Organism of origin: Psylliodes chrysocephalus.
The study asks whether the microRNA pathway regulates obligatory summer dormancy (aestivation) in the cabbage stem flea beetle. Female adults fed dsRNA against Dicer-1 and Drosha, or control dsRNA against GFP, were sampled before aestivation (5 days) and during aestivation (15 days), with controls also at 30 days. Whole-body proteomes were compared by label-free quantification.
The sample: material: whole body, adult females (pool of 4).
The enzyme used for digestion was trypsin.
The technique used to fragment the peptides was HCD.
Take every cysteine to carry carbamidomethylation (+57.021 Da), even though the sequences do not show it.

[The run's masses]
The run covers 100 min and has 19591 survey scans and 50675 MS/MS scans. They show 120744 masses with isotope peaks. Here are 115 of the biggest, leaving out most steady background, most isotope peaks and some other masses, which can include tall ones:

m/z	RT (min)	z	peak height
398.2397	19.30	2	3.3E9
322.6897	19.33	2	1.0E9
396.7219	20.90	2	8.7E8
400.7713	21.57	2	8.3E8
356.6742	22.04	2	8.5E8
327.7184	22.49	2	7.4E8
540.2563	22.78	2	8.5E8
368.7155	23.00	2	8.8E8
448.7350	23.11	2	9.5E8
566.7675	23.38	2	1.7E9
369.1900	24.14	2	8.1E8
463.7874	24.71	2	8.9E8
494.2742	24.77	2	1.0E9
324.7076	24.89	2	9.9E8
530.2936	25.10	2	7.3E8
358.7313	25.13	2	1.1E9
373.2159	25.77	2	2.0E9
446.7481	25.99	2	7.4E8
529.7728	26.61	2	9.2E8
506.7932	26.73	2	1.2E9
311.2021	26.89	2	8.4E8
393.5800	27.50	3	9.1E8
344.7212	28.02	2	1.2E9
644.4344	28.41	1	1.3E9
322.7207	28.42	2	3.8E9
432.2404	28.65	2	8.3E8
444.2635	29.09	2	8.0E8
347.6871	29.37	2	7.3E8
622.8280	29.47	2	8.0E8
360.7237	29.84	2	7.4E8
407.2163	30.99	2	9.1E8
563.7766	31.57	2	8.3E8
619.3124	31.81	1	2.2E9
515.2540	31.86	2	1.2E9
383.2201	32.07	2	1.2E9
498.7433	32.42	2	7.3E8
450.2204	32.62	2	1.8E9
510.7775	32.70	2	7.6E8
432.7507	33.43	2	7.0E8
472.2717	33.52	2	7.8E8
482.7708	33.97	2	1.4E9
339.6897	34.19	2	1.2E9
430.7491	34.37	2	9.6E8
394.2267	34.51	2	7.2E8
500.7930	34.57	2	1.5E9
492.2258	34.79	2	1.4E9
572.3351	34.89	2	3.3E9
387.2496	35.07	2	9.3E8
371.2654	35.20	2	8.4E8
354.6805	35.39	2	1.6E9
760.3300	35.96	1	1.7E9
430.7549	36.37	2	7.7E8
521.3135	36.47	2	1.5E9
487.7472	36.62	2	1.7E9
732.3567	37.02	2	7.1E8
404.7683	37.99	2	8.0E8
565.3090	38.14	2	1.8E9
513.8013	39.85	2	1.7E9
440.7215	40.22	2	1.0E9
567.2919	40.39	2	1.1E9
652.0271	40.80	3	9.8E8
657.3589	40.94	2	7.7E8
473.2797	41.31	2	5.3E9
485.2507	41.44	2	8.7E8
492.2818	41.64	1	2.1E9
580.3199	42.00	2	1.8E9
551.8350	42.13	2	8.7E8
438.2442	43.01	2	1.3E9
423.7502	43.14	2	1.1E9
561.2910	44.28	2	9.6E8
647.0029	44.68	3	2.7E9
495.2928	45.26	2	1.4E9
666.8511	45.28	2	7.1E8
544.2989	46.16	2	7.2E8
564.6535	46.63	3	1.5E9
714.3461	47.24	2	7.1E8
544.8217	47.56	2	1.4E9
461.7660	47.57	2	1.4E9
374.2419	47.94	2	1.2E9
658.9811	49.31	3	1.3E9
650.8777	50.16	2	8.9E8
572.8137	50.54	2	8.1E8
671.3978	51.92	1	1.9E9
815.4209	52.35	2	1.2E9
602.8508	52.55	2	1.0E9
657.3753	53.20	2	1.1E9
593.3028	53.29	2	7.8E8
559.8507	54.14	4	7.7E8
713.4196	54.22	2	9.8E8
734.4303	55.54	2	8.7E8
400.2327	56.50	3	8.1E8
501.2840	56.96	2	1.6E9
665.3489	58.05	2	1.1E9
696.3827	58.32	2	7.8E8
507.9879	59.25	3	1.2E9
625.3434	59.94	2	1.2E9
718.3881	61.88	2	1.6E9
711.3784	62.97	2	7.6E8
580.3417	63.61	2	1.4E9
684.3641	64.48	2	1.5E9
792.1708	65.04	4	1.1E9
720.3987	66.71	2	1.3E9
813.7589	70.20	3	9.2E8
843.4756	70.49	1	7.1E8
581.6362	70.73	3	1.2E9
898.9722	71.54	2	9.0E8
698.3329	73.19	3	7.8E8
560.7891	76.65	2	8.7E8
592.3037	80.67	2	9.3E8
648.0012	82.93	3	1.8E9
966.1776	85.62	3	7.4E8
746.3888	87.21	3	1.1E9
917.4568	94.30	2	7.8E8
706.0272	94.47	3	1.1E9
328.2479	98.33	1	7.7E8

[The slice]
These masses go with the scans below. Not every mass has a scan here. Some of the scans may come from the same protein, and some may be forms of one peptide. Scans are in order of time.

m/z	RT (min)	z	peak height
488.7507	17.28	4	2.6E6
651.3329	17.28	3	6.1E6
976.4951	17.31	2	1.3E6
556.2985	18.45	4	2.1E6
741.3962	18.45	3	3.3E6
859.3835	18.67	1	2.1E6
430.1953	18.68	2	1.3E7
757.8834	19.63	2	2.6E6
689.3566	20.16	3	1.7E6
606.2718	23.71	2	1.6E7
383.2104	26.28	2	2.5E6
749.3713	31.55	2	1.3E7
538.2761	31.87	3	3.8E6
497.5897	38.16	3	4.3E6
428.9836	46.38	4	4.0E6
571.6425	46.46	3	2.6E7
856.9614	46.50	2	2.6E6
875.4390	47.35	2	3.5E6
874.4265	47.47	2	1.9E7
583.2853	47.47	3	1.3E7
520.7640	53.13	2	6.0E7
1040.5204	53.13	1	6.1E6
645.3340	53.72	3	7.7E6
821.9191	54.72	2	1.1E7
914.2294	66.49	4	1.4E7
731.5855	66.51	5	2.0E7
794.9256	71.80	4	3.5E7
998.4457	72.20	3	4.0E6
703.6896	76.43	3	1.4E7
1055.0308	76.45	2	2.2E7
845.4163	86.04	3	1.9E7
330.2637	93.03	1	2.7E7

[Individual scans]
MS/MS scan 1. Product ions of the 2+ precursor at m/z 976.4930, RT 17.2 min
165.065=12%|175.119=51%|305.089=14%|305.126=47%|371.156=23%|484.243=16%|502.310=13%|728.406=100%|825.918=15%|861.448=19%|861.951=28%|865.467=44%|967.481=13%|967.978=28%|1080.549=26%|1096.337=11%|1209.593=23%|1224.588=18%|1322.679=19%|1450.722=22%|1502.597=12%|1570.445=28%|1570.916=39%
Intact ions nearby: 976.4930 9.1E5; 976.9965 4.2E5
Sequence: TEASIQLESQHPEAQKR
Match confidence: confident
Protein: Titin (PSYICH_LOCUS13344, A0A9P0D1M7)
Identified fragments: {"728.41": "y_6", "175.12": "y_1", "865.47": "y_7", "967.98": "p-17^2", "861.95": "y_15^2 isotope", "1080.55": "y_9", "1209.59": "y_10", "371.16": "b_4-18", "1450.72": "y_12", "1322.68": "y_11", "861.45": "y_15^2", "1224.59": "b_11", "484.24": "b_5-18", "825.92": "y_14^2", "502.31": "y_4", "967.48": "p-18^2"}

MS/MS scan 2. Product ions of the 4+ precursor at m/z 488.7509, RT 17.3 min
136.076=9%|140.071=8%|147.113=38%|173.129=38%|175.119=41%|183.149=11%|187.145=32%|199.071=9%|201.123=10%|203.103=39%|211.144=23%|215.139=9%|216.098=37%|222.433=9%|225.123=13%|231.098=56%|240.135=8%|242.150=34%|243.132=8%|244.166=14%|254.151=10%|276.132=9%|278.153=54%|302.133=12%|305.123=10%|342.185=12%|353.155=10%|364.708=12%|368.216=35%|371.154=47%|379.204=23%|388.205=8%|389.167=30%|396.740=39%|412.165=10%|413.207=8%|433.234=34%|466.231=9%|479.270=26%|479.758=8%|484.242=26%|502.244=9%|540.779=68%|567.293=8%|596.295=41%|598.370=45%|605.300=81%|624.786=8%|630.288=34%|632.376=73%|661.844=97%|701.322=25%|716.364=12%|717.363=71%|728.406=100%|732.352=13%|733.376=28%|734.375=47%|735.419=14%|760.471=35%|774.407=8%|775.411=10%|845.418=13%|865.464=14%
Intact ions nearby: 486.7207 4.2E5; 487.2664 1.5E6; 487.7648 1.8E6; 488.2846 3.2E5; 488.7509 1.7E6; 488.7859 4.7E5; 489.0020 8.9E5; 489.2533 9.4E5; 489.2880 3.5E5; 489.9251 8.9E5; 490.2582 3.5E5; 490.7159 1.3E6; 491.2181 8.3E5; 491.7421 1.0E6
Same neutral mass as scan 1, in a different charge state and at about the same time. The peaks in common include scan 1's y_1, y_6 and y_7.
Sequence: TEASIQLESQHPEAQKR
Match confidence: confident
Protein: Titin (PSYICH_LOCUS13344, A0A9P0D1M7)
Identified fragments: {"728.41": "y_6", "661.84": "y_11^2", "605.30": "y_10^2", "717.36": "y_12-17^2", "540.78": "y_9^2", "231.10": "b_2", "371.15": "b_4-18", "175.12": "y_1", "596.30": "y_10-18^2", "203.10": "a_2", "173.13": "int. SI-28", "216.10": "int. SQ", "433.23": "y_7^2", "242.15": "int. IQ", "389.17": "b_4", "484.24": "p-18^4", "865.46": "y_7", "225.12": "int. LE-18", "364.71": "y_6^2", "302.13": "b_3", "201.12": "int. SI", "353.16": "int. SQH", "502.24": "b_5", "215.14": "int. LE-28", "243.13": "int. LE"}

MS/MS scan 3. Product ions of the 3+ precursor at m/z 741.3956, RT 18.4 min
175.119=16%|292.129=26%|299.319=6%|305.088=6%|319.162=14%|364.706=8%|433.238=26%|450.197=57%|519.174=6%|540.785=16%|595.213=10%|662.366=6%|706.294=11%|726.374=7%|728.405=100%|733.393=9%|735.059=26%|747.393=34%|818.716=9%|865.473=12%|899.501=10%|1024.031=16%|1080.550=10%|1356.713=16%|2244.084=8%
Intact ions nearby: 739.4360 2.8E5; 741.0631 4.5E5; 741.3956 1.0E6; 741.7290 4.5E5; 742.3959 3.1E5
Sequence: IRTEASIQLESQHPEAQKR selected as M+1
Match confidence: fairly confident
Protein: Titin (PSYICH_LOCUS13344, A0A9P0D1M7)
Identified fragments: {"728.41": "y_6", "747.39": "b_13^2", "735.06": "p-18^3", "433.24": "y_7^2", "1024.03": "b_18^2", "540.79": "y_9^2", "175.12": "y_1", "1356.71": "b_12", "865.47": "y_7", "1080.55": "y_9", "899.50": "b_8", "364.71": "y_6^2"}

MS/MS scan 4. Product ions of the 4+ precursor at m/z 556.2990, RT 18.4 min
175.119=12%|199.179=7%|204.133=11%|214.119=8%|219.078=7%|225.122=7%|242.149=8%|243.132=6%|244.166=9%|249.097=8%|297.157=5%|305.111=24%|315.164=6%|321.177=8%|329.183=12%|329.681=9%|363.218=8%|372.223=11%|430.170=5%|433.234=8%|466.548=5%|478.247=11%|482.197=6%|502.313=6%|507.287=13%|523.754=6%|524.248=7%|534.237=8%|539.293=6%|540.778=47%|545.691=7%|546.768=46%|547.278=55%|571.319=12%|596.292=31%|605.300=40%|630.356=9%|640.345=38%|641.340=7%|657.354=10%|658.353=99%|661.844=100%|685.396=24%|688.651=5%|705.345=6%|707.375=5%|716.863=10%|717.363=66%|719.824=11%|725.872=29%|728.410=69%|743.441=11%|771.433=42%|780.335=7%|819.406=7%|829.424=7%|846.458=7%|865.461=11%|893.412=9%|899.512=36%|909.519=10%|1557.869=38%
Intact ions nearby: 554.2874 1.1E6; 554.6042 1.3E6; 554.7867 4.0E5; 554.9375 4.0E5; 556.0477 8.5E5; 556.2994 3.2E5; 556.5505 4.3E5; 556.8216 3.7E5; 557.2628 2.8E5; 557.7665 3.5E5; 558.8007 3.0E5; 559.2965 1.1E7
Sequence: IRTEASIQLESQHPEAQKR selected as M+1
Match confidence: confident
Protein: Titin (PSYICH_LOCUS13344, A0A9P0D1M7)
Identified fragments: {"661.84": "y_11^2", "658.35": "b_6", "728.41": "y_6", "717.36": "y_12-17^2", "540.78": "y_9^2", "771.43": "b_7", "605.30": "y_10^2", "640.35": "b_6-18", "596.29": "y_10-18^2", "725.87": "y_12^2", "329.18": "int. SIQ", "175.12": "y_1", "571.32": "b_5", "743.44": "a_7", "865.46": "y_7", "716.86": "y_12-18^2", "329.68": "b_6^2", "630.36": "a_6", "242.15": "int. IQ", "433.23": "y_7^2", "225.12": "int. LE-18", "243.13": "int. LE", "482.20": "int. ESQH", "502.31": "y_4"}

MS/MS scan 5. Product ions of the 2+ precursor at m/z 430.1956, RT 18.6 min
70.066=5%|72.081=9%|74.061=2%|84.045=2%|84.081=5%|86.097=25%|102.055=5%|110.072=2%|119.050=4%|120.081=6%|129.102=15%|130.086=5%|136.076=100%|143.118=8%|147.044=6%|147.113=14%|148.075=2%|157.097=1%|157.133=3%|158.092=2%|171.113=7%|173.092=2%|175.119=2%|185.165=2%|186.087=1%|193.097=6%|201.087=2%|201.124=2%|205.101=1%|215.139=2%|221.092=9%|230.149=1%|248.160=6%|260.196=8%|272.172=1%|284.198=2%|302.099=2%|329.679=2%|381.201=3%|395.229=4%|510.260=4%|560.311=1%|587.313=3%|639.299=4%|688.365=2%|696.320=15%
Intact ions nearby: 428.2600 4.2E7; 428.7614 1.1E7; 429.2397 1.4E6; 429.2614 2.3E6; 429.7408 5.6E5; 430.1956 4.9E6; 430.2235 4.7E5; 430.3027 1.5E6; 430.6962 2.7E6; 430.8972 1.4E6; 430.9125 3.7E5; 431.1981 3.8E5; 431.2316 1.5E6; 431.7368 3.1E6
Sequence: YGEDFTK
Match confidence: confident
Protein: Titin (PSYICH_LOCUS13344, A0A9P0D1M7)
Identified fragments: {"136.08": "imm. Y", "129.10": "y_1-18", "696.32": "y_6", "147.11": "y_1", "221.09": "b_2", "193.10": "a_2", "248.16": "y_2", "120.08": "imm. F", "130.09": "y_1-17", "84.08": "imm. K-17", "102.06": "imm. E", "395.23": "y_3", "639.30": "y_5", "510.26": "y_4", "84.05": "imm. E-18", "74.06": "imm. T", "302.10": "int. GED", "230.15": "y_2-18"}

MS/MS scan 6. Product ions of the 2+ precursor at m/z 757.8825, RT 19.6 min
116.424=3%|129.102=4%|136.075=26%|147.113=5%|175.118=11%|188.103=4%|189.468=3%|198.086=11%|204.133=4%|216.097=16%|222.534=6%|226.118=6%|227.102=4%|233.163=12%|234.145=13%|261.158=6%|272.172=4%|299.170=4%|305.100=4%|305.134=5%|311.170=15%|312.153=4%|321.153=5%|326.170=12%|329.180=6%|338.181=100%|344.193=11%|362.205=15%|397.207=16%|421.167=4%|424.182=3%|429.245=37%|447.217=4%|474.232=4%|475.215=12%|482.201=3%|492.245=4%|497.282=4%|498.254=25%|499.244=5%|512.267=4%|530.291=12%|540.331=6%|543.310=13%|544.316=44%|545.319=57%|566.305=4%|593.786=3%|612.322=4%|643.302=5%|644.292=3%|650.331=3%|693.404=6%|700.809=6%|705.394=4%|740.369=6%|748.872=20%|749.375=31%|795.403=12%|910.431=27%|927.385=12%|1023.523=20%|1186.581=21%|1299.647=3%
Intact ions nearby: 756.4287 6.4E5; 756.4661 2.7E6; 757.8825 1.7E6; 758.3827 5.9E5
Sequence: QSIYLDTQHPQGK
Match confidence: confident
Protein: Titin (PSYICH_LOCUS13344, A0A9P0D1M7)
Identified fragments: {"429.25": "y_4", "749.38": "p-17^2", "910.43": "y_8", "136.08": "imm. Y", "1186.58": "y_10", "1023.52": "y_9", "748.87": "p-18^2", "216.10": "b_2", "311.17": "b_3-18", "475.22": "b_4-17", "795.40": "y_7", "198.09": "b_2-18", "329.18": "b_3", "147.11": "y_1", "474.23": "b_4-18", "447.22": "y_8-17^2", "204.13": "y_2", "566.31": "y_5", "129.10": "y_1-18", "188.10": "a_2", "492.25": "b_4", "512.27": "y_9^2", "312.15": "b_3-17", "1299.65": "y_11", "482.20": "int. DTQH", "593.79": "y_10^2", "650.33": "y_11^2"}

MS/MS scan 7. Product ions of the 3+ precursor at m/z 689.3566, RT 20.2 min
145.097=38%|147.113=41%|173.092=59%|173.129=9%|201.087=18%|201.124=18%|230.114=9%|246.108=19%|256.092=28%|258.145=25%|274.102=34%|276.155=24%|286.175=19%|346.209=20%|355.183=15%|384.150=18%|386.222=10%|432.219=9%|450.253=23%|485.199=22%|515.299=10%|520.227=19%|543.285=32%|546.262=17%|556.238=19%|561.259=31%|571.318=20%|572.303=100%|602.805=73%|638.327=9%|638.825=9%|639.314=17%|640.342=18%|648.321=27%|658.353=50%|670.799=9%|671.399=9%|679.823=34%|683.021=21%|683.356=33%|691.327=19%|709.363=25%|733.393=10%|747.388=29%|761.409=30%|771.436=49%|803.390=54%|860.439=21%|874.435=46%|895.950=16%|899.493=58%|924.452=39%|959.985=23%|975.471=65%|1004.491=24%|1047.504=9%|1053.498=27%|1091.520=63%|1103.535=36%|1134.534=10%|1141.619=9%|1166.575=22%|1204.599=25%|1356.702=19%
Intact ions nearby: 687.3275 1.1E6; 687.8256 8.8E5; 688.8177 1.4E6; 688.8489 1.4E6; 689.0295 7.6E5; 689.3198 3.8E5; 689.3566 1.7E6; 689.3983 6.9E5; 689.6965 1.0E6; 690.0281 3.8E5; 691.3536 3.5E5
Sequence: IRTEASIQLESQHPEAQK selected as M+1
Match confidence: fairly confident
Protein: Titin (PSYICH_LOCUS13344, A0A9P0D1M7)
Identified fragments: {"572.30": "y_5", "173.09": "int. EA-28", "899.49": "b_8", "658.35": "b_6", "771.44": "b_7", "147.11": "y_1", "924.45": "y_8", "683.36": "p-17^3", "747.39": "b_13^2", "1053.50": "y_9", "258.15": "y_2-17", "709.36": "y_6", "959.99": "b_17^2", "450.25": "b_8^2", "1166.58": "y_10", "683.02": "p-18^3", "860.44": "b_15^2", "346.21": "y_3", "571.32": "b_5", "1356.70": "b_12", "201.09": "int. EA", "640.34": "b_6-18", "201.12": "int. SI", "639.31": "y_11-17^2", "895.95": "b_16^2", "355.18": "y_6^2", "386.22": "b_7^2", "638.83": "y_11-18^2", "173.13": "int. SI-28", "1141.62": "b_10"}

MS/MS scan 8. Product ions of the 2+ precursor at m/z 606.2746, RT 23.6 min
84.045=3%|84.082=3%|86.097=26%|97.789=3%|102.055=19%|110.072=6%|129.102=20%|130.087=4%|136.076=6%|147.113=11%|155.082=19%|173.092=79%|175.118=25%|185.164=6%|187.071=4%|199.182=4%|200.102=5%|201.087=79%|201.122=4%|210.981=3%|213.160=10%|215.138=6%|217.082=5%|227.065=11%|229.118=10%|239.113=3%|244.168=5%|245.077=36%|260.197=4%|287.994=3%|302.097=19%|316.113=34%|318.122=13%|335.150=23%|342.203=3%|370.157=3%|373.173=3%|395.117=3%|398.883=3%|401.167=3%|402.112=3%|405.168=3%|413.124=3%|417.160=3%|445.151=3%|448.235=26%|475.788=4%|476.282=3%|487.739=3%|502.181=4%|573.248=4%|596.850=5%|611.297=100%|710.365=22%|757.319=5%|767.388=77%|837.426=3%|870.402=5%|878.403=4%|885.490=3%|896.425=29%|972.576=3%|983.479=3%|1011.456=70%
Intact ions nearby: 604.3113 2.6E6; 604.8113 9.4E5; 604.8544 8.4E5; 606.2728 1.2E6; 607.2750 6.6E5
Sequence: AEDEGVYICR
Match confidence: confident
Protein: Titin (PSYICH_LOCUS13344, A0A9P0D1M7)
Identified fragments: {"611.30": "y_4", "201.09": "b_2", "173.09": "a_2", "767.39": "y_6", "1011.46": "y_8", "245.08": "int. ED", "316.11": "b_3", "896.43": "y_7", "86.10": "imm. L/I", "448.24": "y_3", "175.12": "y_1", "335.15": "y_2", "710.37": "y_5", "102.06": "imm. E", "302.10": "int. DEG", "318.12": "y_2-17", "227.07": "int. ED-18", "136.08": "imm. Y", "217.08": "int. ED-28", "187.07": "int. EG", "502.18": "b_5", "445.15": "b_4", "401.17": "int. DEGV", "84.05": "imm. E-18", "417.16": "a_4"}

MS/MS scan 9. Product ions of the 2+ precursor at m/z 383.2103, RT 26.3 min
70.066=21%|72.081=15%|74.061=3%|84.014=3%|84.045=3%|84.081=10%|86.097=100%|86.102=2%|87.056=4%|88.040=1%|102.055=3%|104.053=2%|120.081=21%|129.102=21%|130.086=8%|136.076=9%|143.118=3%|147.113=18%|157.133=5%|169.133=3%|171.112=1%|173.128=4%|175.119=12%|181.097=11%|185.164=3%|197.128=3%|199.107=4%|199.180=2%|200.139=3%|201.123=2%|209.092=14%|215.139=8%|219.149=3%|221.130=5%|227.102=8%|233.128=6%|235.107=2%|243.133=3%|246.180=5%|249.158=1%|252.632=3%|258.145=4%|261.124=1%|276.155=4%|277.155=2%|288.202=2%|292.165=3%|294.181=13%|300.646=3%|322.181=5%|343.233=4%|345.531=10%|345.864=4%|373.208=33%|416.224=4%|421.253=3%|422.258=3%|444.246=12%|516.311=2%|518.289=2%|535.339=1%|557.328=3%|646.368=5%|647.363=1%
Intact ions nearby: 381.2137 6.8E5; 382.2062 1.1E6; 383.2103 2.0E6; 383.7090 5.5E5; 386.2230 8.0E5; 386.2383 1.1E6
Sequence: [Gln->pyro-Glu]-QPLAPEK
Match confidence: confident
Protein: Titin (PSYICH_LOCUS13344, A0A9P0D1M7)
Identified fragments: {"86.10": "imm. L/I", "373.21": "y_3", "70.07": "imm. P", "129.10": "y_1-18", "147.11": "y_1", "209.09": "b_2", "294.18": "a_3", "444.25": "y_4", "181.10": "a_2", "84.08": "imm. K-17", "130.09": "y_1-17", "227.10": "int. PE", "276.16": "y_2", "199.11": "int. PE-28", "258.15": "y_2-18", "84.05": "a_1", "557.33": "y_5", "102.06": "imm. E"}

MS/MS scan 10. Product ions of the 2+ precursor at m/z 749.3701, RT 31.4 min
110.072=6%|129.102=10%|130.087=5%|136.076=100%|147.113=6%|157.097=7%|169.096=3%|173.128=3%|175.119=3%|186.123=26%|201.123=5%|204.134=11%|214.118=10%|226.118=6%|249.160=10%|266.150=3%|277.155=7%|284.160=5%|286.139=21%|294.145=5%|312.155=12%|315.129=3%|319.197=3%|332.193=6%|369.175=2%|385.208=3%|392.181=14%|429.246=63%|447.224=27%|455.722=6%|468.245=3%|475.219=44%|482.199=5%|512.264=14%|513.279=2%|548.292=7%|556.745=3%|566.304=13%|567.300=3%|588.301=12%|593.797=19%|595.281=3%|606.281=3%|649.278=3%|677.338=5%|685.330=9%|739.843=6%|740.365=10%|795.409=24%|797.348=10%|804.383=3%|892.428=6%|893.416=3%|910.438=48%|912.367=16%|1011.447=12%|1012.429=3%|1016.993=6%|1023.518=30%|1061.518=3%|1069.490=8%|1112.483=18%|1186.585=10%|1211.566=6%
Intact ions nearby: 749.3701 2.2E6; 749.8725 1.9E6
Relative to scan 6, this peptide measures about 17.02 Da lighter. Shared peaks include that scan's y_4, y_5, y_7, y_8, y_9, y_9^2, y_10 and y_10^2. Moved by the same mass: that scan's b_3 to 312.16, b_4 to 475.22.
Sequence: [Gln->pyro-Glu]-QSIYLDTQHPQGK
Match confidence: confident
Protein: Titin (PSYICH_LOCUS13344, A0A9P0D1M7)
Identified fragments: {"136.08": "imm. Y", "429.25": "y_4", "910.44": "y_8", "475.22": "b_4", "1023.52": "y_9", "447.22": "a_4", "186.12": "y_2-18", "795.41": "y_7", "593.80": "y_10^2", "512.26": "y_9^2", "392.18": "int. YLD", "566.30": "y_5", "588.30": "b_5", "312.16": "b_3", "204.13": "y_2", "249.16": "int. IY-28", "129.10": "y_1-18", "740.37": "p-18^2", "1186.59": "y_10", "1069.49": "b_9", "277.16": "int. IY", "147.11": "y_1", "455.72": "y_8^2", "332.19": "y_3", "226.12": "int. PQ", "892.43": "y_8-18", "110.07": "imm. H", "201.12": "int. SI", "294.15": "b_3-18", "284.16": "a_3", "482.20": "int. DTQH", "130.09": "y_1-17", "677.34": "y_6-17", "173.13": "int. SI-28", "893.42": "y_8-17", "804.38": "b_7"}

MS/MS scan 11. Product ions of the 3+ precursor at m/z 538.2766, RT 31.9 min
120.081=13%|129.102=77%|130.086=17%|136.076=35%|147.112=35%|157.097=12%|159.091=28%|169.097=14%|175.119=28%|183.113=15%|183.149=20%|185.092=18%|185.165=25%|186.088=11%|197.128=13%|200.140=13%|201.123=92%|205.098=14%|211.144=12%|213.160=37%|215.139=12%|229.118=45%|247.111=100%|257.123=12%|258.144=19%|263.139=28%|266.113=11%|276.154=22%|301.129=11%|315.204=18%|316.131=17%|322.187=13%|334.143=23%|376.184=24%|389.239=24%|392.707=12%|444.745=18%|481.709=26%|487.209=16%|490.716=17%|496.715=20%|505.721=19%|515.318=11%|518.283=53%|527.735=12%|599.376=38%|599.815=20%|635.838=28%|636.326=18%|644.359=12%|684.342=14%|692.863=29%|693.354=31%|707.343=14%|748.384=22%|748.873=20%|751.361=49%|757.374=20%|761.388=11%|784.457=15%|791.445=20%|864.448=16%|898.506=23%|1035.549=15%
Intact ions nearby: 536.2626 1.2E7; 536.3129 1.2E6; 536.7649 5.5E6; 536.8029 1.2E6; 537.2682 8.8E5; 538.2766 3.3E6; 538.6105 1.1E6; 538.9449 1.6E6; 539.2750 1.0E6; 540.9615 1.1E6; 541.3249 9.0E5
Sequence: VEWYHNGQPILEK
Match confidence: confident
Protein: Titin (PSYICH_LOCUS13344, A0A9P0D1M7)
Identified fragments: {"201.12": "a_2", "129.10": "y_1-18", "518.28": "y_9^2", "229.12": "b_2", "599.38": "y_5", "136.08": "imm. Y", "147.11": "y_1", "692.86": "y_11^2", "159.09": "imm. W", "389.24": "y_3", "898.51": "y_8", "276.15": "y_2", "599.82": "y_10^2", "757.37": "y_12^2", "258.14": "y_2-18", "130.09": "y_1-17", "487.21": "int. WYH", "784.46": "y_7", "1035.55": "y_9", "684.34": "y_11-17^2"}

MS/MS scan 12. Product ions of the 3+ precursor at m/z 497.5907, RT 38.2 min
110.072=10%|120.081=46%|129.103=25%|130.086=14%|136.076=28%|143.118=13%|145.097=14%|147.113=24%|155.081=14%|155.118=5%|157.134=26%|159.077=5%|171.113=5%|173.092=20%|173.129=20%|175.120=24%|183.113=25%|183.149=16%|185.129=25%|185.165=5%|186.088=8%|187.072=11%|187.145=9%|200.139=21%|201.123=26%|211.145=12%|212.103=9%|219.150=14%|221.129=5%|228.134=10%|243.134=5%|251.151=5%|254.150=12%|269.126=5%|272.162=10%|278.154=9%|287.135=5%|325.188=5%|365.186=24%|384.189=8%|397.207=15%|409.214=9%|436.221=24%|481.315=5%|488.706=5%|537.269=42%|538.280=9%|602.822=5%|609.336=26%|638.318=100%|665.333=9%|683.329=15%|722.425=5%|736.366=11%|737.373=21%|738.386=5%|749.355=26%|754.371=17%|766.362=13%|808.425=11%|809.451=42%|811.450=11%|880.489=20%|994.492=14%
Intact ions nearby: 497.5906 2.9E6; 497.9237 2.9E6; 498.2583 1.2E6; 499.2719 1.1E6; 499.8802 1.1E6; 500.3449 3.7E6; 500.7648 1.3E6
Sequence: ATNPLGEAVTTASMK
Match confidence: confident
Protein: Titin (PSYICH_LOCUS13344, A0A9P0D1M7)
Identified fragments: {"638.32": "y_6", "537.27": "y_5", "129.10": "y_1-18", "436.22": "y_4", "147.11": "y_1", "365.19": "y_3", "737.37": "y_7", "173.09": "b_2", "754.37": "b_8", "683.33": "b_7", "397.21": "int. PLGE", "155.08": "b_2-18", "130.09": "y_1-17", "994.49": "y_10", "145.10": "a_2", "736.37": "b_8-18", "808.43": "y_8", "278.15": "y_2", "665.33": "b_7-18", "384.19": "b_4", "602.82": "y_12^2", "287.14": "b_3", "325.19": "int. NPL", "269.13": "b_3-18"}
Probable co-eluting peptide: IASLLSAYR [z=2] - y_1 175.12, b_2 185.13, b_3 272.16, y_5 609.34, y_6 722.43, y_7 809.45, y_8 880.49

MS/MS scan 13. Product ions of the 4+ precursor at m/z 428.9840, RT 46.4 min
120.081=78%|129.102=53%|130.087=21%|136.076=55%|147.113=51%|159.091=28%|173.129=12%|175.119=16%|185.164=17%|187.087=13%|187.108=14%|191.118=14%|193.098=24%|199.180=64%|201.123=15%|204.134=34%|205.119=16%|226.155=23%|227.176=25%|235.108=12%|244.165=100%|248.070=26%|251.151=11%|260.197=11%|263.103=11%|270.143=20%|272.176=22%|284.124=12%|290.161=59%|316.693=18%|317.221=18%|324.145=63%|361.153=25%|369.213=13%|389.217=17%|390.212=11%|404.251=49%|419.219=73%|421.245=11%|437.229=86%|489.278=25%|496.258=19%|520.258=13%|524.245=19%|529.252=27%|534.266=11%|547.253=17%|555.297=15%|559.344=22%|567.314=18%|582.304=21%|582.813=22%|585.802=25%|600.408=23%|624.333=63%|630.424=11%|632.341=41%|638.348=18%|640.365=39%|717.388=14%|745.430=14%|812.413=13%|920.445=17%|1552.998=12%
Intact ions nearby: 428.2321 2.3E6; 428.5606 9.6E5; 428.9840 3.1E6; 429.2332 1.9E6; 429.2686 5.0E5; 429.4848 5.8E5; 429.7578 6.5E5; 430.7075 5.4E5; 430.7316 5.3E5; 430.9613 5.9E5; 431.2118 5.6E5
Sequence: HWLLGDTLHPDAIPK
Match confidence: confident
Protein: Titin (PSYICH_LOCUS13344, A0A9P0D1M7)
Identified fragments: {"244.17": "y_2", "437.23": "b_3", "419.22": "b_3-18", "324.15": "b_2", "129.10": "y_1-18", "147.11": "y_1", "640.37": "y_6", "159.09": "imm. W", "585.80": "b_10^2", "226.16": "y_2-18", "582.30": "y_11^2", "130.09": "y_1-17", "389.22": "y_7^2", "284.12": "int. PDA"}

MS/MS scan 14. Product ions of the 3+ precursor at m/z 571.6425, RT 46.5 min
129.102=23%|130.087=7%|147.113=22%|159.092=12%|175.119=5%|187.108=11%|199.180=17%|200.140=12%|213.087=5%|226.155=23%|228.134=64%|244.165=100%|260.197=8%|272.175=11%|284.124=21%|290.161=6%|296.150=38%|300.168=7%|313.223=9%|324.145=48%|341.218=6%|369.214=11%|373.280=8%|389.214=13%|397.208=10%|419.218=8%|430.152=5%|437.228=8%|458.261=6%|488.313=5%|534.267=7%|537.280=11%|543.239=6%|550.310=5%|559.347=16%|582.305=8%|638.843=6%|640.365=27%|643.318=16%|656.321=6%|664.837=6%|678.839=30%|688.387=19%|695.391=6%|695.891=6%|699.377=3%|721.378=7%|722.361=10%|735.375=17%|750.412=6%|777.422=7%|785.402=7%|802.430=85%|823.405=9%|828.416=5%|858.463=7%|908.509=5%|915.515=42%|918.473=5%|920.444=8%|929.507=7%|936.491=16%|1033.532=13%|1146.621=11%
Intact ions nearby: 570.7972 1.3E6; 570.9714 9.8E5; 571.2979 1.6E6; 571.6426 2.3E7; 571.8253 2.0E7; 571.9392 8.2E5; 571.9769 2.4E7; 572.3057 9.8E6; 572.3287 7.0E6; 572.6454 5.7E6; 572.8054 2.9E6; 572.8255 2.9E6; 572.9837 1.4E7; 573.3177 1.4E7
The same neutral mass as scan 13, at another charge and at about the same time. The peaks in common include scan 13's b_2, b_3, y_1, y_2, y_6, y_7^2 and y_11^2.
Sequence: HWLLGDTLHPDAIPK
Match confidence: confident
Protein: Titin (PSYICH_LOCUS13344, A0A9P0D1M7)
Identified fragments: {"244.17": "y_2", "324.15": "b_2", "296.15": "a_2", "678.84": "b_12^2", "640.37": "y_6", "226.16": "y_2-18", "129.10": "y_1-18", "147.11": "y_1", "284.12": "int. PDA", "735.38": "b_13^2", "643.32": "b_11^2", "936.49": "b_8", "389.21": "y_7^2", "159.09": "imm. W", "537.28": "b_9^2", "272.18": "int. WL-28", "397.21": "int. PDAI", "722.36": "b_6", "823.41": "b_7", "437.23": "b_3", "582.31": "y_11^2", "419.22": "b_3-18", "130.09": "y_1-17", "300.17": "int. WL", "777.42": "y_7", "695.89": "y_13^2 isotope", "695.39": "y_13^2", "638.84": "y_12^2", "550.31": "b_4", "213.09": "int. PD", "918.47": "b_8-18"}
Probable co-eluting peptide: GGIINEADLLK [z=2] - b_3 228.13, y_2 260.20, b_4 341.22, y_3 373.28, y_5 559.35, y_6 688.39, y_7 802.43, y_8 915.52

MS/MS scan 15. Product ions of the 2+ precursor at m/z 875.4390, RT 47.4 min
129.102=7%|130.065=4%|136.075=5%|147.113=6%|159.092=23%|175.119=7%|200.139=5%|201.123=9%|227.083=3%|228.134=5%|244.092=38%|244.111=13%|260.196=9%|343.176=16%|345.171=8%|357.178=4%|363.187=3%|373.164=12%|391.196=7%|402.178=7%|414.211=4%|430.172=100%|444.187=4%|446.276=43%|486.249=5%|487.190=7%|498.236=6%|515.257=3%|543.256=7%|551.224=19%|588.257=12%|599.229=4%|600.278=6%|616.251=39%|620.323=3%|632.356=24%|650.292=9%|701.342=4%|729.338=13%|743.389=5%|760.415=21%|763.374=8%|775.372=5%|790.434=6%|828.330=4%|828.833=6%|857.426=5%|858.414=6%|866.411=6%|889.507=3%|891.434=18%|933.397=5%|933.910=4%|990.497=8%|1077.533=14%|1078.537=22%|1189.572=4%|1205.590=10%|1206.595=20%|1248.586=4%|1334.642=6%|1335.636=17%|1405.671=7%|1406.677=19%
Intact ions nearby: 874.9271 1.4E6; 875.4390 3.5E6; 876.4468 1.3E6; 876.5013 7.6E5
Sequence: WGVAEQSVQLVCSER selected as M+2
Match confidence: fairly confident
Protein: Titin (PSYICH_LOCUS13344, A0A9P0D1M7)
Identified fragments: {"159.09": "imm. W", "1078.54": "y_9 isotope", "1206.60": "y_10 isotope", "551.22": "y_4", "1406.68": "y_12 isotope", "891.43": "y_7", "1335.64": "y_11 isotope", "343.18": "b_3", "1077.53": "y_9", "244.11": "b_2", "1205.59": "y_10", "650.29": "y_5", "763.37": "y_6", "990.50": "y_8", "175.12": "y_1", "543.26": "b_5", "391.20": "y_3", "1405.67": "y_12", "1334.64": "y_11", "228.13": "int. GVA", "357.18": "int. GVAE", "414.21": "b_4", "515.26": "a_5"}

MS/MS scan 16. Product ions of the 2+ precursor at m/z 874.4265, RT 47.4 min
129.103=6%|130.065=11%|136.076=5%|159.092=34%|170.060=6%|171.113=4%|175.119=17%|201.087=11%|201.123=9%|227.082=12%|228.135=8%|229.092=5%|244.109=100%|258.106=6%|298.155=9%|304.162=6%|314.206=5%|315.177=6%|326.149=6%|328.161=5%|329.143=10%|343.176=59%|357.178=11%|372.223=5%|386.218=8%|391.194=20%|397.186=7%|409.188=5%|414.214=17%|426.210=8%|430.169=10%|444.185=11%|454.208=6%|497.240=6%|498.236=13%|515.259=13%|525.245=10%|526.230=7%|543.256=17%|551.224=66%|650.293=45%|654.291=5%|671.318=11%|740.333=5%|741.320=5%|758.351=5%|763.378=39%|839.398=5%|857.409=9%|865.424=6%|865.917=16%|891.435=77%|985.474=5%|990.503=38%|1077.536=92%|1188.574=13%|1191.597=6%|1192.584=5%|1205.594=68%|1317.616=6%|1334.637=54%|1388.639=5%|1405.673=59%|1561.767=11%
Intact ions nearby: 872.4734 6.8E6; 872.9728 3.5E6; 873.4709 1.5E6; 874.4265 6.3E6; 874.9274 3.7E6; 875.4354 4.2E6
Sequence: WGVAEQSVQLVCSER
Match confidence: confident
Protein: Titin (PSYICH_LOCUS13344, A0A9P0D1M7)
Identified fragments: {"244.11": "b_2", "1077.54": "y_9", "891.44": "y_7", "1205.59": "y_10", "551.22": "y_4", "343.18": "b_3", "1405.67": "y_12", "1334.64": "y_11", "650.29": "y_5", "763.38": "y_6", "990.50": "y_8", "159.09": "imm. W", "391.19": "y_3", "543.26": "b_5", "414.21": "b_4", "175.12": "y_1", "865.92": "p-17^2", "1188.57": "y_10-17", "515.26": "a_5", "201.09": "int. AE", "357.18": "int. GVAE", "671.32": "b_6", "1561.77": "y_14", "329.14": "int. AEQ", "525.25": "b_5-18", "857.41": "b_8", "386.22": "a_4", "228.14": "int. VQ", "304.16": "y_2", "1317.62": "y_11-17", "258.11": "int. EQ", "865.42": "p-18^2", "654.29": "b_6-17", "1388.64": "y_12-17", "758.35": "b_7", "839.40": "b_8-18", "740.33": "b_7-18", "741.32": "b_7-17", "985.47": "b_9", "171.11": "int. VA"}

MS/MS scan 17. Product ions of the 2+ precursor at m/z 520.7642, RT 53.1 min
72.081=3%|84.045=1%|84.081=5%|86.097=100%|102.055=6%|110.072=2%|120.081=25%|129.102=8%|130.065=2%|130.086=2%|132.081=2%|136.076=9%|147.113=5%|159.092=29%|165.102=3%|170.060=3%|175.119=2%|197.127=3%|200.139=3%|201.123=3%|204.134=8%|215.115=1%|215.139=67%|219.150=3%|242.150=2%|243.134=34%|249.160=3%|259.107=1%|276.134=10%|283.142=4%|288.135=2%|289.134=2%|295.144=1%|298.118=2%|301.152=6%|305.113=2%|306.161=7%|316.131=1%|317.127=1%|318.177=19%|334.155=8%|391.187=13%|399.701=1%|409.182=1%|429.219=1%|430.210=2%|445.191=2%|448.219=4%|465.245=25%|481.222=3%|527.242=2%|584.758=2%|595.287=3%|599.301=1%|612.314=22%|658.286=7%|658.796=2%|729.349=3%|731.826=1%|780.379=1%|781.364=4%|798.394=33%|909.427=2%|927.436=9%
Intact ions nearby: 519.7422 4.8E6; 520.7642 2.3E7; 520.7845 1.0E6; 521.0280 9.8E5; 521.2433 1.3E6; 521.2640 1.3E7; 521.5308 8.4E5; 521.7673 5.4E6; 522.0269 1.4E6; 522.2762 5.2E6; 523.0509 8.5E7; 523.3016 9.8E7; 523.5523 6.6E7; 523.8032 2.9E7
Sequence: IEWFFNGK
Match confidence: confident
Protein: Titin (PSYICH_LOCUS13344, A0A9P0D1M7)
Identified fragments: {"86.10": "imm. L/I", "215.14": "a_2", "243.13": "b_2", "798.39": "y_6", "159.09": "imm. W", "120.08": "imm. F", "465.25": "y_4", "612.31": "y_5", "318.18": "y_3", "391.19": "y_6-17^2", "927.44": "y_7", "129.10": "y_1-18", "204.13": "y_2", "334.16": "int. WF", "306.16": "int. WF-28", "301.15": "y_3-17", "102.06": "imm. E", "84.08": "imm. K-17", "147.11": "y_1", "448.22": "y_4-17", "781.36": "y_6-17", "595.29": "y_5-17", "481.22": "int. WFF", "298.12": "int. EW-18", "909.43": "y_7-18", "130.09": "y_1-17", "288.14": "int. EW-28", "295.14": "int. FF", "316.13": "int. EW", "399.70": "y_6^2", "84.05": "imm. E-18"}

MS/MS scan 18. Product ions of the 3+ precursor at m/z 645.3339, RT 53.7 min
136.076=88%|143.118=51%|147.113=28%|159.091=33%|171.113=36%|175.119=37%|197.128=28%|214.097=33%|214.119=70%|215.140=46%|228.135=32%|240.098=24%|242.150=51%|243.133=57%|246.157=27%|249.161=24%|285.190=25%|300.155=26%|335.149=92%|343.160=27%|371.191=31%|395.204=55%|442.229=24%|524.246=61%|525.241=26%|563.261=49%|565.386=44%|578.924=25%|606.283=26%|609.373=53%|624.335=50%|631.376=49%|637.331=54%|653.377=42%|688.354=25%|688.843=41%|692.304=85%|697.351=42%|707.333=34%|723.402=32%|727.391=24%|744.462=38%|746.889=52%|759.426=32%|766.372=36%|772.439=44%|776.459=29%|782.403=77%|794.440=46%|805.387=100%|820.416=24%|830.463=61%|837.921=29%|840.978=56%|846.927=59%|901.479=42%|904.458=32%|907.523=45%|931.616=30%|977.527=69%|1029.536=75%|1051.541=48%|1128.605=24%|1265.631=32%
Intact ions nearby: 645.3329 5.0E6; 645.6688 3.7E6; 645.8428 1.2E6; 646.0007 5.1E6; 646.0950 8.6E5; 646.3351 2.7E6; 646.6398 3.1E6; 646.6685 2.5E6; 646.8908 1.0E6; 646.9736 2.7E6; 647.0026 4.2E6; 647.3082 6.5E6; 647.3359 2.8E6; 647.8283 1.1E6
Sequence: AGLEAVQDVEQAVADKYK
Match confidence: confident
Protein: Titin (PSYICH_LOCUS13344, A0A9P0D1M7)
Identified fragments: {"136.08": "imm. Y", "782.40": "y_14^2", "846.93": "y_15^2", "746.89": "y_13^2", "242.15": "b_3", "624.34": "y_5", "1051.54": "y_9", "794.44": "y_7", "697.35": "y_12^2", "688.84": "y_12-17^2", "766.37": "b_8-18", "1265.63": "y_11", "723.40": "y_6", "371.19": "b_4", "837.92": "y_15-18^2", "147.11": "y_1", "343.16": "int. VQD", "300.16": "int. GLE", "442.23": "b_5"}

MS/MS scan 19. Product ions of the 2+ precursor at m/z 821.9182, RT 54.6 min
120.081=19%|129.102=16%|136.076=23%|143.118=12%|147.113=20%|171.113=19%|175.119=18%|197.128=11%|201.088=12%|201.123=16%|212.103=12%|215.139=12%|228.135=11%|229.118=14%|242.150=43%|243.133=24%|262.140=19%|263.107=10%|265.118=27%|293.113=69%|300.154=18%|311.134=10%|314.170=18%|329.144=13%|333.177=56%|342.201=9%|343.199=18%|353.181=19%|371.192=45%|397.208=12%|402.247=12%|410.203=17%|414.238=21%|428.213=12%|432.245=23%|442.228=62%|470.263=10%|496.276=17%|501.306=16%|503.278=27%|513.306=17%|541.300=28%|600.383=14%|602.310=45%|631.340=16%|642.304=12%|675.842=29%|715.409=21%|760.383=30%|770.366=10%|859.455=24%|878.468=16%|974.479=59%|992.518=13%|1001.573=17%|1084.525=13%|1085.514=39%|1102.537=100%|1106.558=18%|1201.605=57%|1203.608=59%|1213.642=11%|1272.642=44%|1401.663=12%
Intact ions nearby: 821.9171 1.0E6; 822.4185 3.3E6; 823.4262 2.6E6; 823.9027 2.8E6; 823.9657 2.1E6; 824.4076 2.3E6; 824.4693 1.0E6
Relative to scan 18, the neutral mass is about 291.16 Da lighter. Shared peaks include scan 18's b_3, b_4, b_5 and y_1. Shifted by that mass: scan 18's y_5 to 333.18 (y_3 here), y_6 to 432.25 (y_4 here), y_7 to 503.28 (y_5 here), y_9 to 760.38 (y_7 here), y_11 to 974.48 (y_9 here).
Sequence: AGLEAVQDVEQAVADK
Match confidence: confident
Protein: Titin (PSYICH_LOCUS13344, A0A9P0D1M7)
Identified fragments: {"1102.54": "y_10", "442.23": "b_5", "974.48": "y_9", "1201.61": "y_11", "333.18": "y_3", "371.19": "b_4", "1272.64": "y_12", "242.15": "b_3", "1085.51": "y_10-17", "760.38": "y_7", "541.30": "b_6", "503.28": "y_5", "859.46": "y_8", "243.13": "int. LE", "432.25": "y_4", "414.24": "y_4-18", "147.11": "y_1", "353.18": "b_4-18", "171.11": "int. GL", "262.14": "y_2", "314.17": "int. LEA", "343.20": "a_4", "300.15": "int. GLE", "513.31": "a_6", "201.12": "int. VE-28", "631.34": "y_6", "129.10": "y_1-18", "229.12": "int. VE", "329.14": "int. EQA", "1084.53": "y_10-18", "428.21": "int. EAVQ", "143.12": "int. GL-28", "215.14": "int. LE-28", "201.09": "int. EA", "228.14": "int. VQ", "311.13": "int. EQA-18"}

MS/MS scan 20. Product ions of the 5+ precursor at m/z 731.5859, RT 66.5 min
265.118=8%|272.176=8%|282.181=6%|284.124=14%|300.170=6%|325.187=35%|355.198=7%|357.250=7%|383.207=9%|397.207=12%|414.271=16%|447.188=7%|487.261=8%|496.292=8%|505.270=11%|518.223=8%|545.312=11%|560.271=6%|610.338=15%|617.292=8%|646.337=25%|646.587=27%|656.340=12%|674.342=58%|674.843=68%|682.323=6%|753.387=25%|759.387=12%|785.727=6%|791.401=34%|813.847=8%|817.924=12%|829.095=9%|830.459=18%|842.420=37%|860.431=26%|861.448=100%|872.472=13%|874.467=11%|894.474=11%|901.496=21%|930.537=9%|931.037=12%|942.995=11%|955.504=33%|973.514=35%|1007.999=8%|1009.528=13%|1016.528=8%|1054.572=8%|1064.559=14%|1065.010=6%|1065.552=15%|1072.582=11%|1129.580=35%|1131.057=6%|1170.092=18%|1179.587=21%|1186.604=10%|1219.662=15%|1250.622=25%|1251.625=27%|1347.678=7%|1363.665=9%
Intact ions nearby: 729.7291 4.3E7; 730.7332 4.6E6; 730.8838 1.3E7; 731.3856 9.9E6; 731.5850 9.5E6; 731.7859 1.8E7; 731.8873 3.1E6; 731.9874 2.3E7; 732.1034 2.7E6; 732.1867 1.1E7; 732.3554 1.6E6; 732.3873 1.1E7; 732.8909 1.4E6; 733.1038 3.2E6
Sequence: EYGKPVWIVPLNPEFHLTEGQPLHLEGTVEPK
Match confidence: fairly confident
Protein: Titin (PSYICH_LOCUS13344, A0A9P0D1M7)
Identified fragments: {"861.45": "y_23^3", "842.42": "b_7-18", "1129.58": "y_20^2", "973.51": "b_8", "325.19": "int. PLN", "791.40": "y_21^3", "955.50": "b_8-18", "860.43": "b_7", "753.39": "y_20^3", "610.34": "y_11^2", "1219.66": "y_11", "872.47": "y_8", "1009.53": "y_9", "817.92": "y_15^2", "759.39": "y_7", "656.34": "b_6-18", "894.47": "y_24^3", "1072.58": "b_9", "943.00": "y_17^2", "874.47": "y_16^2", "505.27": "y_9^2", "1186.60": "y_21^2", "383.21": "int. PVW", "829.10": "y_22^3", "1016.53": "y_18^2", "1054.57": "b_9-18", "496.29": "int. PVWI", "272.18": "int. WI-28", "487.26": "b_8^2", "265.12": "a_2", "355.20": "y_3-18", "300.17": "int. WI"}
Probable co-eluting peptide: LPADYAVWMGPLK [z=2] - b_3 282.18, y_3 357.25, b_4 397.21, y_4 414.27, y_5 545.31, b_5 560.27, y_7 830.46, y_8 901.50, y_9 1064.56, y_10 1179.59, y_11 1250.62, y_12 1347.68

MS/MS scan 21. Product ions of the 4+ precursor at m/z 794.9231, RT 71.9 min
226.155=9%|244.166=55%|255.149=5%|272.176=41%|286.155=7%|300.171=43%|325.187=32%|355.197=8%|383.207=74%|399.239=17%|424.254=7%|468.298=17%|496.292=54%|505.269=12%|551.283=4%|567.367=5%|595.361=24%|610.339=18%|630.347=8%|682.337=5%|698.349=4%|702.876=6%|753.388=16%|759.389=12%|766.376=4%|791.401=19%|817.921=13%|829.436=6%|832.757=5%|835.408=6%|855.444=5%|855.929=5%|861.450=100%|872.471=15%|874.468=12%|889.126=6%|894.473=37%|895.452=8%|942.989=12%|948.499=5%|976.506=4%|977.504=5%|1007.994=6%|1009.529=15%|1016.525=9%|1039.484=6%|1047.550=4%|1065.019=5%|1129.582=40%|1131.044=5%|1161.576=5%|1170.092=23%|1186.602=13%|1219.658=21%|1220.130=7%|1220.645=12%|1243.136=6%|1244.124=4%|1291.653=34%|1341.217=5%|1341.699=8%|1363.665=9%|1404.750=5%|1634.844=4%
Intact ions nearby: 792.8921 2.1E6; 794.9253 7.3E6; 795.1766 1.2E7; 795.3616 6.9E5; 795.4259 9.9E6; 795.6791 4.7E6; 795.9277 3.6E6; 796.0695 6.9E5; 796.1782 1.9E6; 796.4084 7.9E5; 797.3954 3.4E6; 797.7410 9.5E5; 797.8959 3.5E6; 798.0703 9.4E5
Compared with scan 20, the neutral mass is about 477.23 Da lighter. The peaks in common include scan 20's y_17^2, y_18^2, y_20^2, y_20^3, y_21^2, y_21^3, y_23^3 and y_24^3. Shifted by that mass: scan 20's b_7 to 383.21 (b_3 here), b_8 to 496.29 (b_4 here), b_9 to 595.36 (b_5 here).
Sequence: PVWIVPLNPEFHLTEGQPLHLEGTVEPK
Match confidence: confident
Protein: Titin (PSYICH_LOCUS13344, A0A9P0D1M7)
Identified fragments: {"861.45": "y_23^3", "383.21": "b_3", "244.17": "y_2", "496.29": "b_4", "300.17": "int. WI", "272.18": "int. WI-28", "1129.58": "y_20^2", "894.47": "y_24^3", "1291.65": "y_23^2", "325.19": "int. PLN", "595.36": "b_5", "1219.66": "y_11", "791.40": "y_21^3", "610.34": "y_11^2", "399.24": "int. VWI", "468.30": "a_4", "753.39": "y_20^3", "1009.53": "y_9", "872.47": "y_8", "1186.60": "y_21^2", "817.92": "y_15^2", "942.99": "y_17^2", "874.47": "y_16^2", "505.27": "y_9^2", "759.39": "y_7", "1016.53": "y_18^2", "226.16": "y_2-18", "355.20": "y_3-18", "630.35": "y_6", "286.16": "int. VW", "424.25": "int. VPLN", "702.88": "y_13^2", "1243.14": "y_22^2", "855.44": "y_8-17", "1404.75": "y_13", "1341.22": "y_24^2", "567.37": "a_5", "1634.84": "y_15", "551.28": "int. PLNPE", "698.35": "int. PLNPEF"}

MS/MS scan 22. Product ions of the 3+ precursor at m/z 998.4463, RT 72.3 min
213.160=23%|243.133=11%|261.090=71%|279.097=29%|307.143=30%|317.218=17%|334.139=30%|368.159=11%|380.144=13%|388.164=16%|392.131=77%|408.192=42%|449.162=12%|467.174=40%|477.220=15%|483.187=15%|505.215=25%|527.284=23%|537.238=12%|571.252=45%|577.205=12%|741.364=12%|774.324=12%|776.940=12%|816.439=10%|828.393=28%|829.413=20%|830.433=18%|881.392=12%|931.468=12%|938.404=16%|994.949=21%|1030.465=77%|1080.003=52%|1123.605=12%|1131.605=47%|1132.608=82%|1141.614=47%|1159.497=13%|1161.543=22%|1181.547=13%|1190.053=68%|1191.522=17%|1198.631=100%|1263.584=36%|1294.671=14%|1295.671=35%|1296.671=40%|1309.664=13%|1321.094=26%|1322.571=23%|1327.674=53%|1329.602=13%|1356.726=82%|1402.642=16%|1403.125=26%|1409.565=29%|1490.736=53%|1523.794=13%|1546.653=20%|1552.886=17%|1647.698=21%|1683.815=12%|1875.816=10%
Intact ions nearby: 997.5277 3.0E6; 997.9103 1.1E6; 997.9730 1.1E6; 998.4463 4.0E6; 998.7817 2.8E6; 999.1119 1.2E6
Sequence: STYDFGYVALDITHSYESDSGIYTCK selected as M+1
Match confidence: confident
Protein: Titin (PSYICH_LOCUS13344, A0A9P0D1M7)
Identified fragments: {"1030.47": "y_9", "1190.05": "y_21^2", "1080.00": "y_19^2", "571.25": "y_4", "408.19": "y_3", "467.17": "b_4", "1263.58": "y_22^2", "307.14": "y_2", "334.14": "b_3-18", "1409.57": "y_12", "828.39": "y_7", "1321.09": "y_23^2", "1322.57": "y_11", "1161.54": "y_20^2", "1647.70": "y_14", "994.95": "y_17^2", "1546.65": "y_13", "1402.64": "y_24^2", "388.16": "int. HSY", "938.40": "y_16^2", "483.19": "int. YDFG", "1181.55": "y_21-17^2", "1159.50": "y_10", "380.14": "int. TYD", "449.16": "b_4-18", "741.36": "y_6", "368.16": "int. FGY", "1875.82": "y_16"}

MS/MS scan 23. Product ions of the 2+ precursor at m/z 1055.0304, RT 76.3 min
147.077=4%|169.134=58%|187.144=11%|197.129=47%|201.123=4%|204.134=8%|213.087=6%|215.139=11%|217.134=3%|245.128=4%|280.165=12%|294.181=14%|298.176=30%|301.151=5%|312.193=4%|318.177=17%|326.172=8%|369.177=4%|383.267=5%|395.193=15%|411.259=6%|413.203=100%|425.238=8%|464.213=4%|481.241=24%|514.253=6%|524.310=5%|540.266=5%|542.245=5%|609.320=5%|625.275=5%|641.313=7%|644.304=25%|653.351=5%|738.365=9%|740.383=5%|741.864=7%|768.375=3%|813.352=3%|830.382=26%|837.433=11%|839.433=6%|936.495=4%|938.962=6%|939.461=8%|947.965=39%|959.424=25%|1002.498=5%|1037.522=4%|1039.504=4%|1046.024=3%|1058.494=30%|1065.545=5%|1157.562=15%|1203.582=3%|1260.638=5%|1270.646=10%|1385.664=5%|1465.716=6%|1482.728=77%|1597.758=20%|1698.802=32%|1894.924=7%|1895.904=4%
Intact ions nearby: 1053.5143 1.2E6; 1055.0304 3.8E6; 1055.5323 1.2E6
Sequence: LTPVTDPDLVVEWYYNGK
Match confidence: confident
Protein: Titin (PSYICH_LOCUS13344, A0A9P0D1M7)
Identified fragments: {"413.20": "int. PVTD", "1482.73": "y_12", "197.13": "b_2-18", "947.97": "y_16^2", "1698.80": "y_14", "298.18": "int. TPV", "1058.49": "y_8", "830.38": "y_6", "959.42": "y_7", "644.30": "y_5", "481.24": "y_4", "1597.76": "y_13", "318.18": "y_3", "1157.56": "y_9", "294.18": "b_3-18", "280.17": "int. TPV-18", "215.14": "b_2", "187.14": "a_2", "1270.65": "y_10", "204.13": "y_2", "939.46": "y_16-18^2 isotope", "425.24": "int. PDLV", "326.17": "int. PDL", "1894.92": "y_16", "741.86": "y_12^2", "938.96": "y_16-18^2", "411.26": "b_4", "213.09": "int. DP", "653.35": "int. PDLVVE", "609.32": "b_6-18", "524.31": "int. PDLVV", "301.15": "y_3-17", "1385.66": "y_11", "383.27": "a_4", "312.19": "b_3", "201.12": "int. VT", "464.21": "y_4-17", "1046.02": "p-18^2", "813.35": "y_6-17"}

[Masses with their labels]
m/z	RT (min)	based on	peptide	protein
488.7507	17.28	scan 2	TEASIQLESQHPEAQKR	Titin (A0A9P0D1M7)
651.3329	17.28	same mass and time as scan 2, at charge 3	TEASIQLESQHPEAQKR	Titin (A0A9P0D1M7)
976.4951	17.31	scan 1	TEASIQLESQHPEAQKR	Titin (A0A9P0D1M7)
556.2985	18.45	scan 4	IRTEASIQLESQHPEAQKR selected as M+1	Titin (A0A9P0D1M7)
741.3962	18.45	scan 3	IRTEASIQLESQHPEAQKR selected as M+1	Titin (A0A9P0D1M7)
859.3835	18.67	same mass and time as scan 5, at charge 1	YGEDFTK	Titin (A0A9P0D1M7)
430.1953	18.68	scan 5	YGEDFTK	Titin (A0A9P0D1M7)
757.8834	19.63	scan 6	QSIYLDTQHPQGK	Titin (A0A9P0D1M7)
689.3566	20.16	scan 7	IRTEASIQLESQHPEAQK selected as M+1	Titin (A0A9P0D1M7)
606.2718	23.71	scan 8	AEDEGVYICR	Titin (A0A9P0D1M7)
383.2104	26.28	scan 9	[Gln->pyro-Glu]-QPLAPEK	Titin (A0A9P0D1M7)
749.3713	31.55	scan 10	[Gln->pyro-Glu]-QSIYLDTQHPQGK	Titin (A0A9P0D1M7)
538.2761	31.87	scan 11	VEWYHNGQPILEK	Titin (A0A9P0D1M7)
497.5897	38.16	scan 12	ATNPLGEAVTTASMK	Titin (A0A9P0D1M7)
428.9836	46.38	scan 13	HWLLGDTLHPDAIPK	Titin (A0A9P0D1M7)
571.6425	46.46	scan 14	HWLLGDTLHPDAIPK	Titin (A0A9P0D1M7)
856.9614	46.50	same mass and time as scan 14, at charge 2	HWLLGDTLHPDAIPK	Titin (A0A9P0D1M7)
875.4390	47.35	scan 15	WGVAEQSVQLVCSER selected as M+2	Titin (A0A9P0D1M7)
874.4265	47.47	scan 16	WGVAEQSVQLVCSER	Titin (A0A9P0D1M7)
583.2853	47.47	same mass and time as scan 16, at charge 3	WGVAEQSVQLVCSER	Titin (A0A9P0D1M7)
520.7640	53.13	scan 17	IEWFFNGK	Titin (A0A9P0D1M7)
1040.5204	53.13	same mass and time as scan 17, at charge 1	IEWFFNGK	Titin (A0A9P0D1M7)
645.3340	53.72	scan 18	AGLEAVQDVEQAVADKYK	Titin (A0A9P0D1M7)
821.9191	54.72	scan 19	AGLEAVQDVEQAVADK	Titin (A0A9P0D1M7)
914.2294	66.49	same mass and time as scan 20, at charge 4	EYGKPVWIVPLNPEFHLTEGQPLHLEGTVEPK	Titin (A0A9P0D1M7)
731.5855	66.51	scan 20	EYGKPVWIVPLNPEFHLTEGQPLHLEGTVEPK	Titin (A0A9P0D1M7)
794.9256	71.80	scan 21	PVWIVPLNPEFHLTEGQPLHLEGTVEPK	Titin (A0A9P0D1M7)
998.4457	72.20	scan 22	STYDFGYVALDITHSYESDSGIYTCK selected as M+1	Titin (A0A9P0D1M7)
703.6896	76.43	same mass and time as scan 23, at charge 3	LTPVTDPDLVVEWYYNGK	Titin (A0A9P0D1M7)
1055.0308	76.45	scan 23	LTPVTDPDLVVEWYYNGK	Titin (A0A9P0D1M7)
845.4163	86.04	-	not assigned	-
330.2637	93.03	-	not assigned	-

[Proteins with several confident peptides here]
- Scans 1, 2, 3, 4, 5, 6, 7, 8, 9, 10, 11, 12, 13, 14, 15, 16, 17, 18, 19, 20, 21, 22 and 23: 18 peptides of Titin (PSYICH_LOCUS13344, A0A9P0D1M7). These scans cover residues 2404-2447, 2699-2713, 2785-2810, 2830-2860, 2862-2900, 2907-2914, 3091-3105, 3145-3157, 3192-3198 and 3268-3285 of its 4818 residues.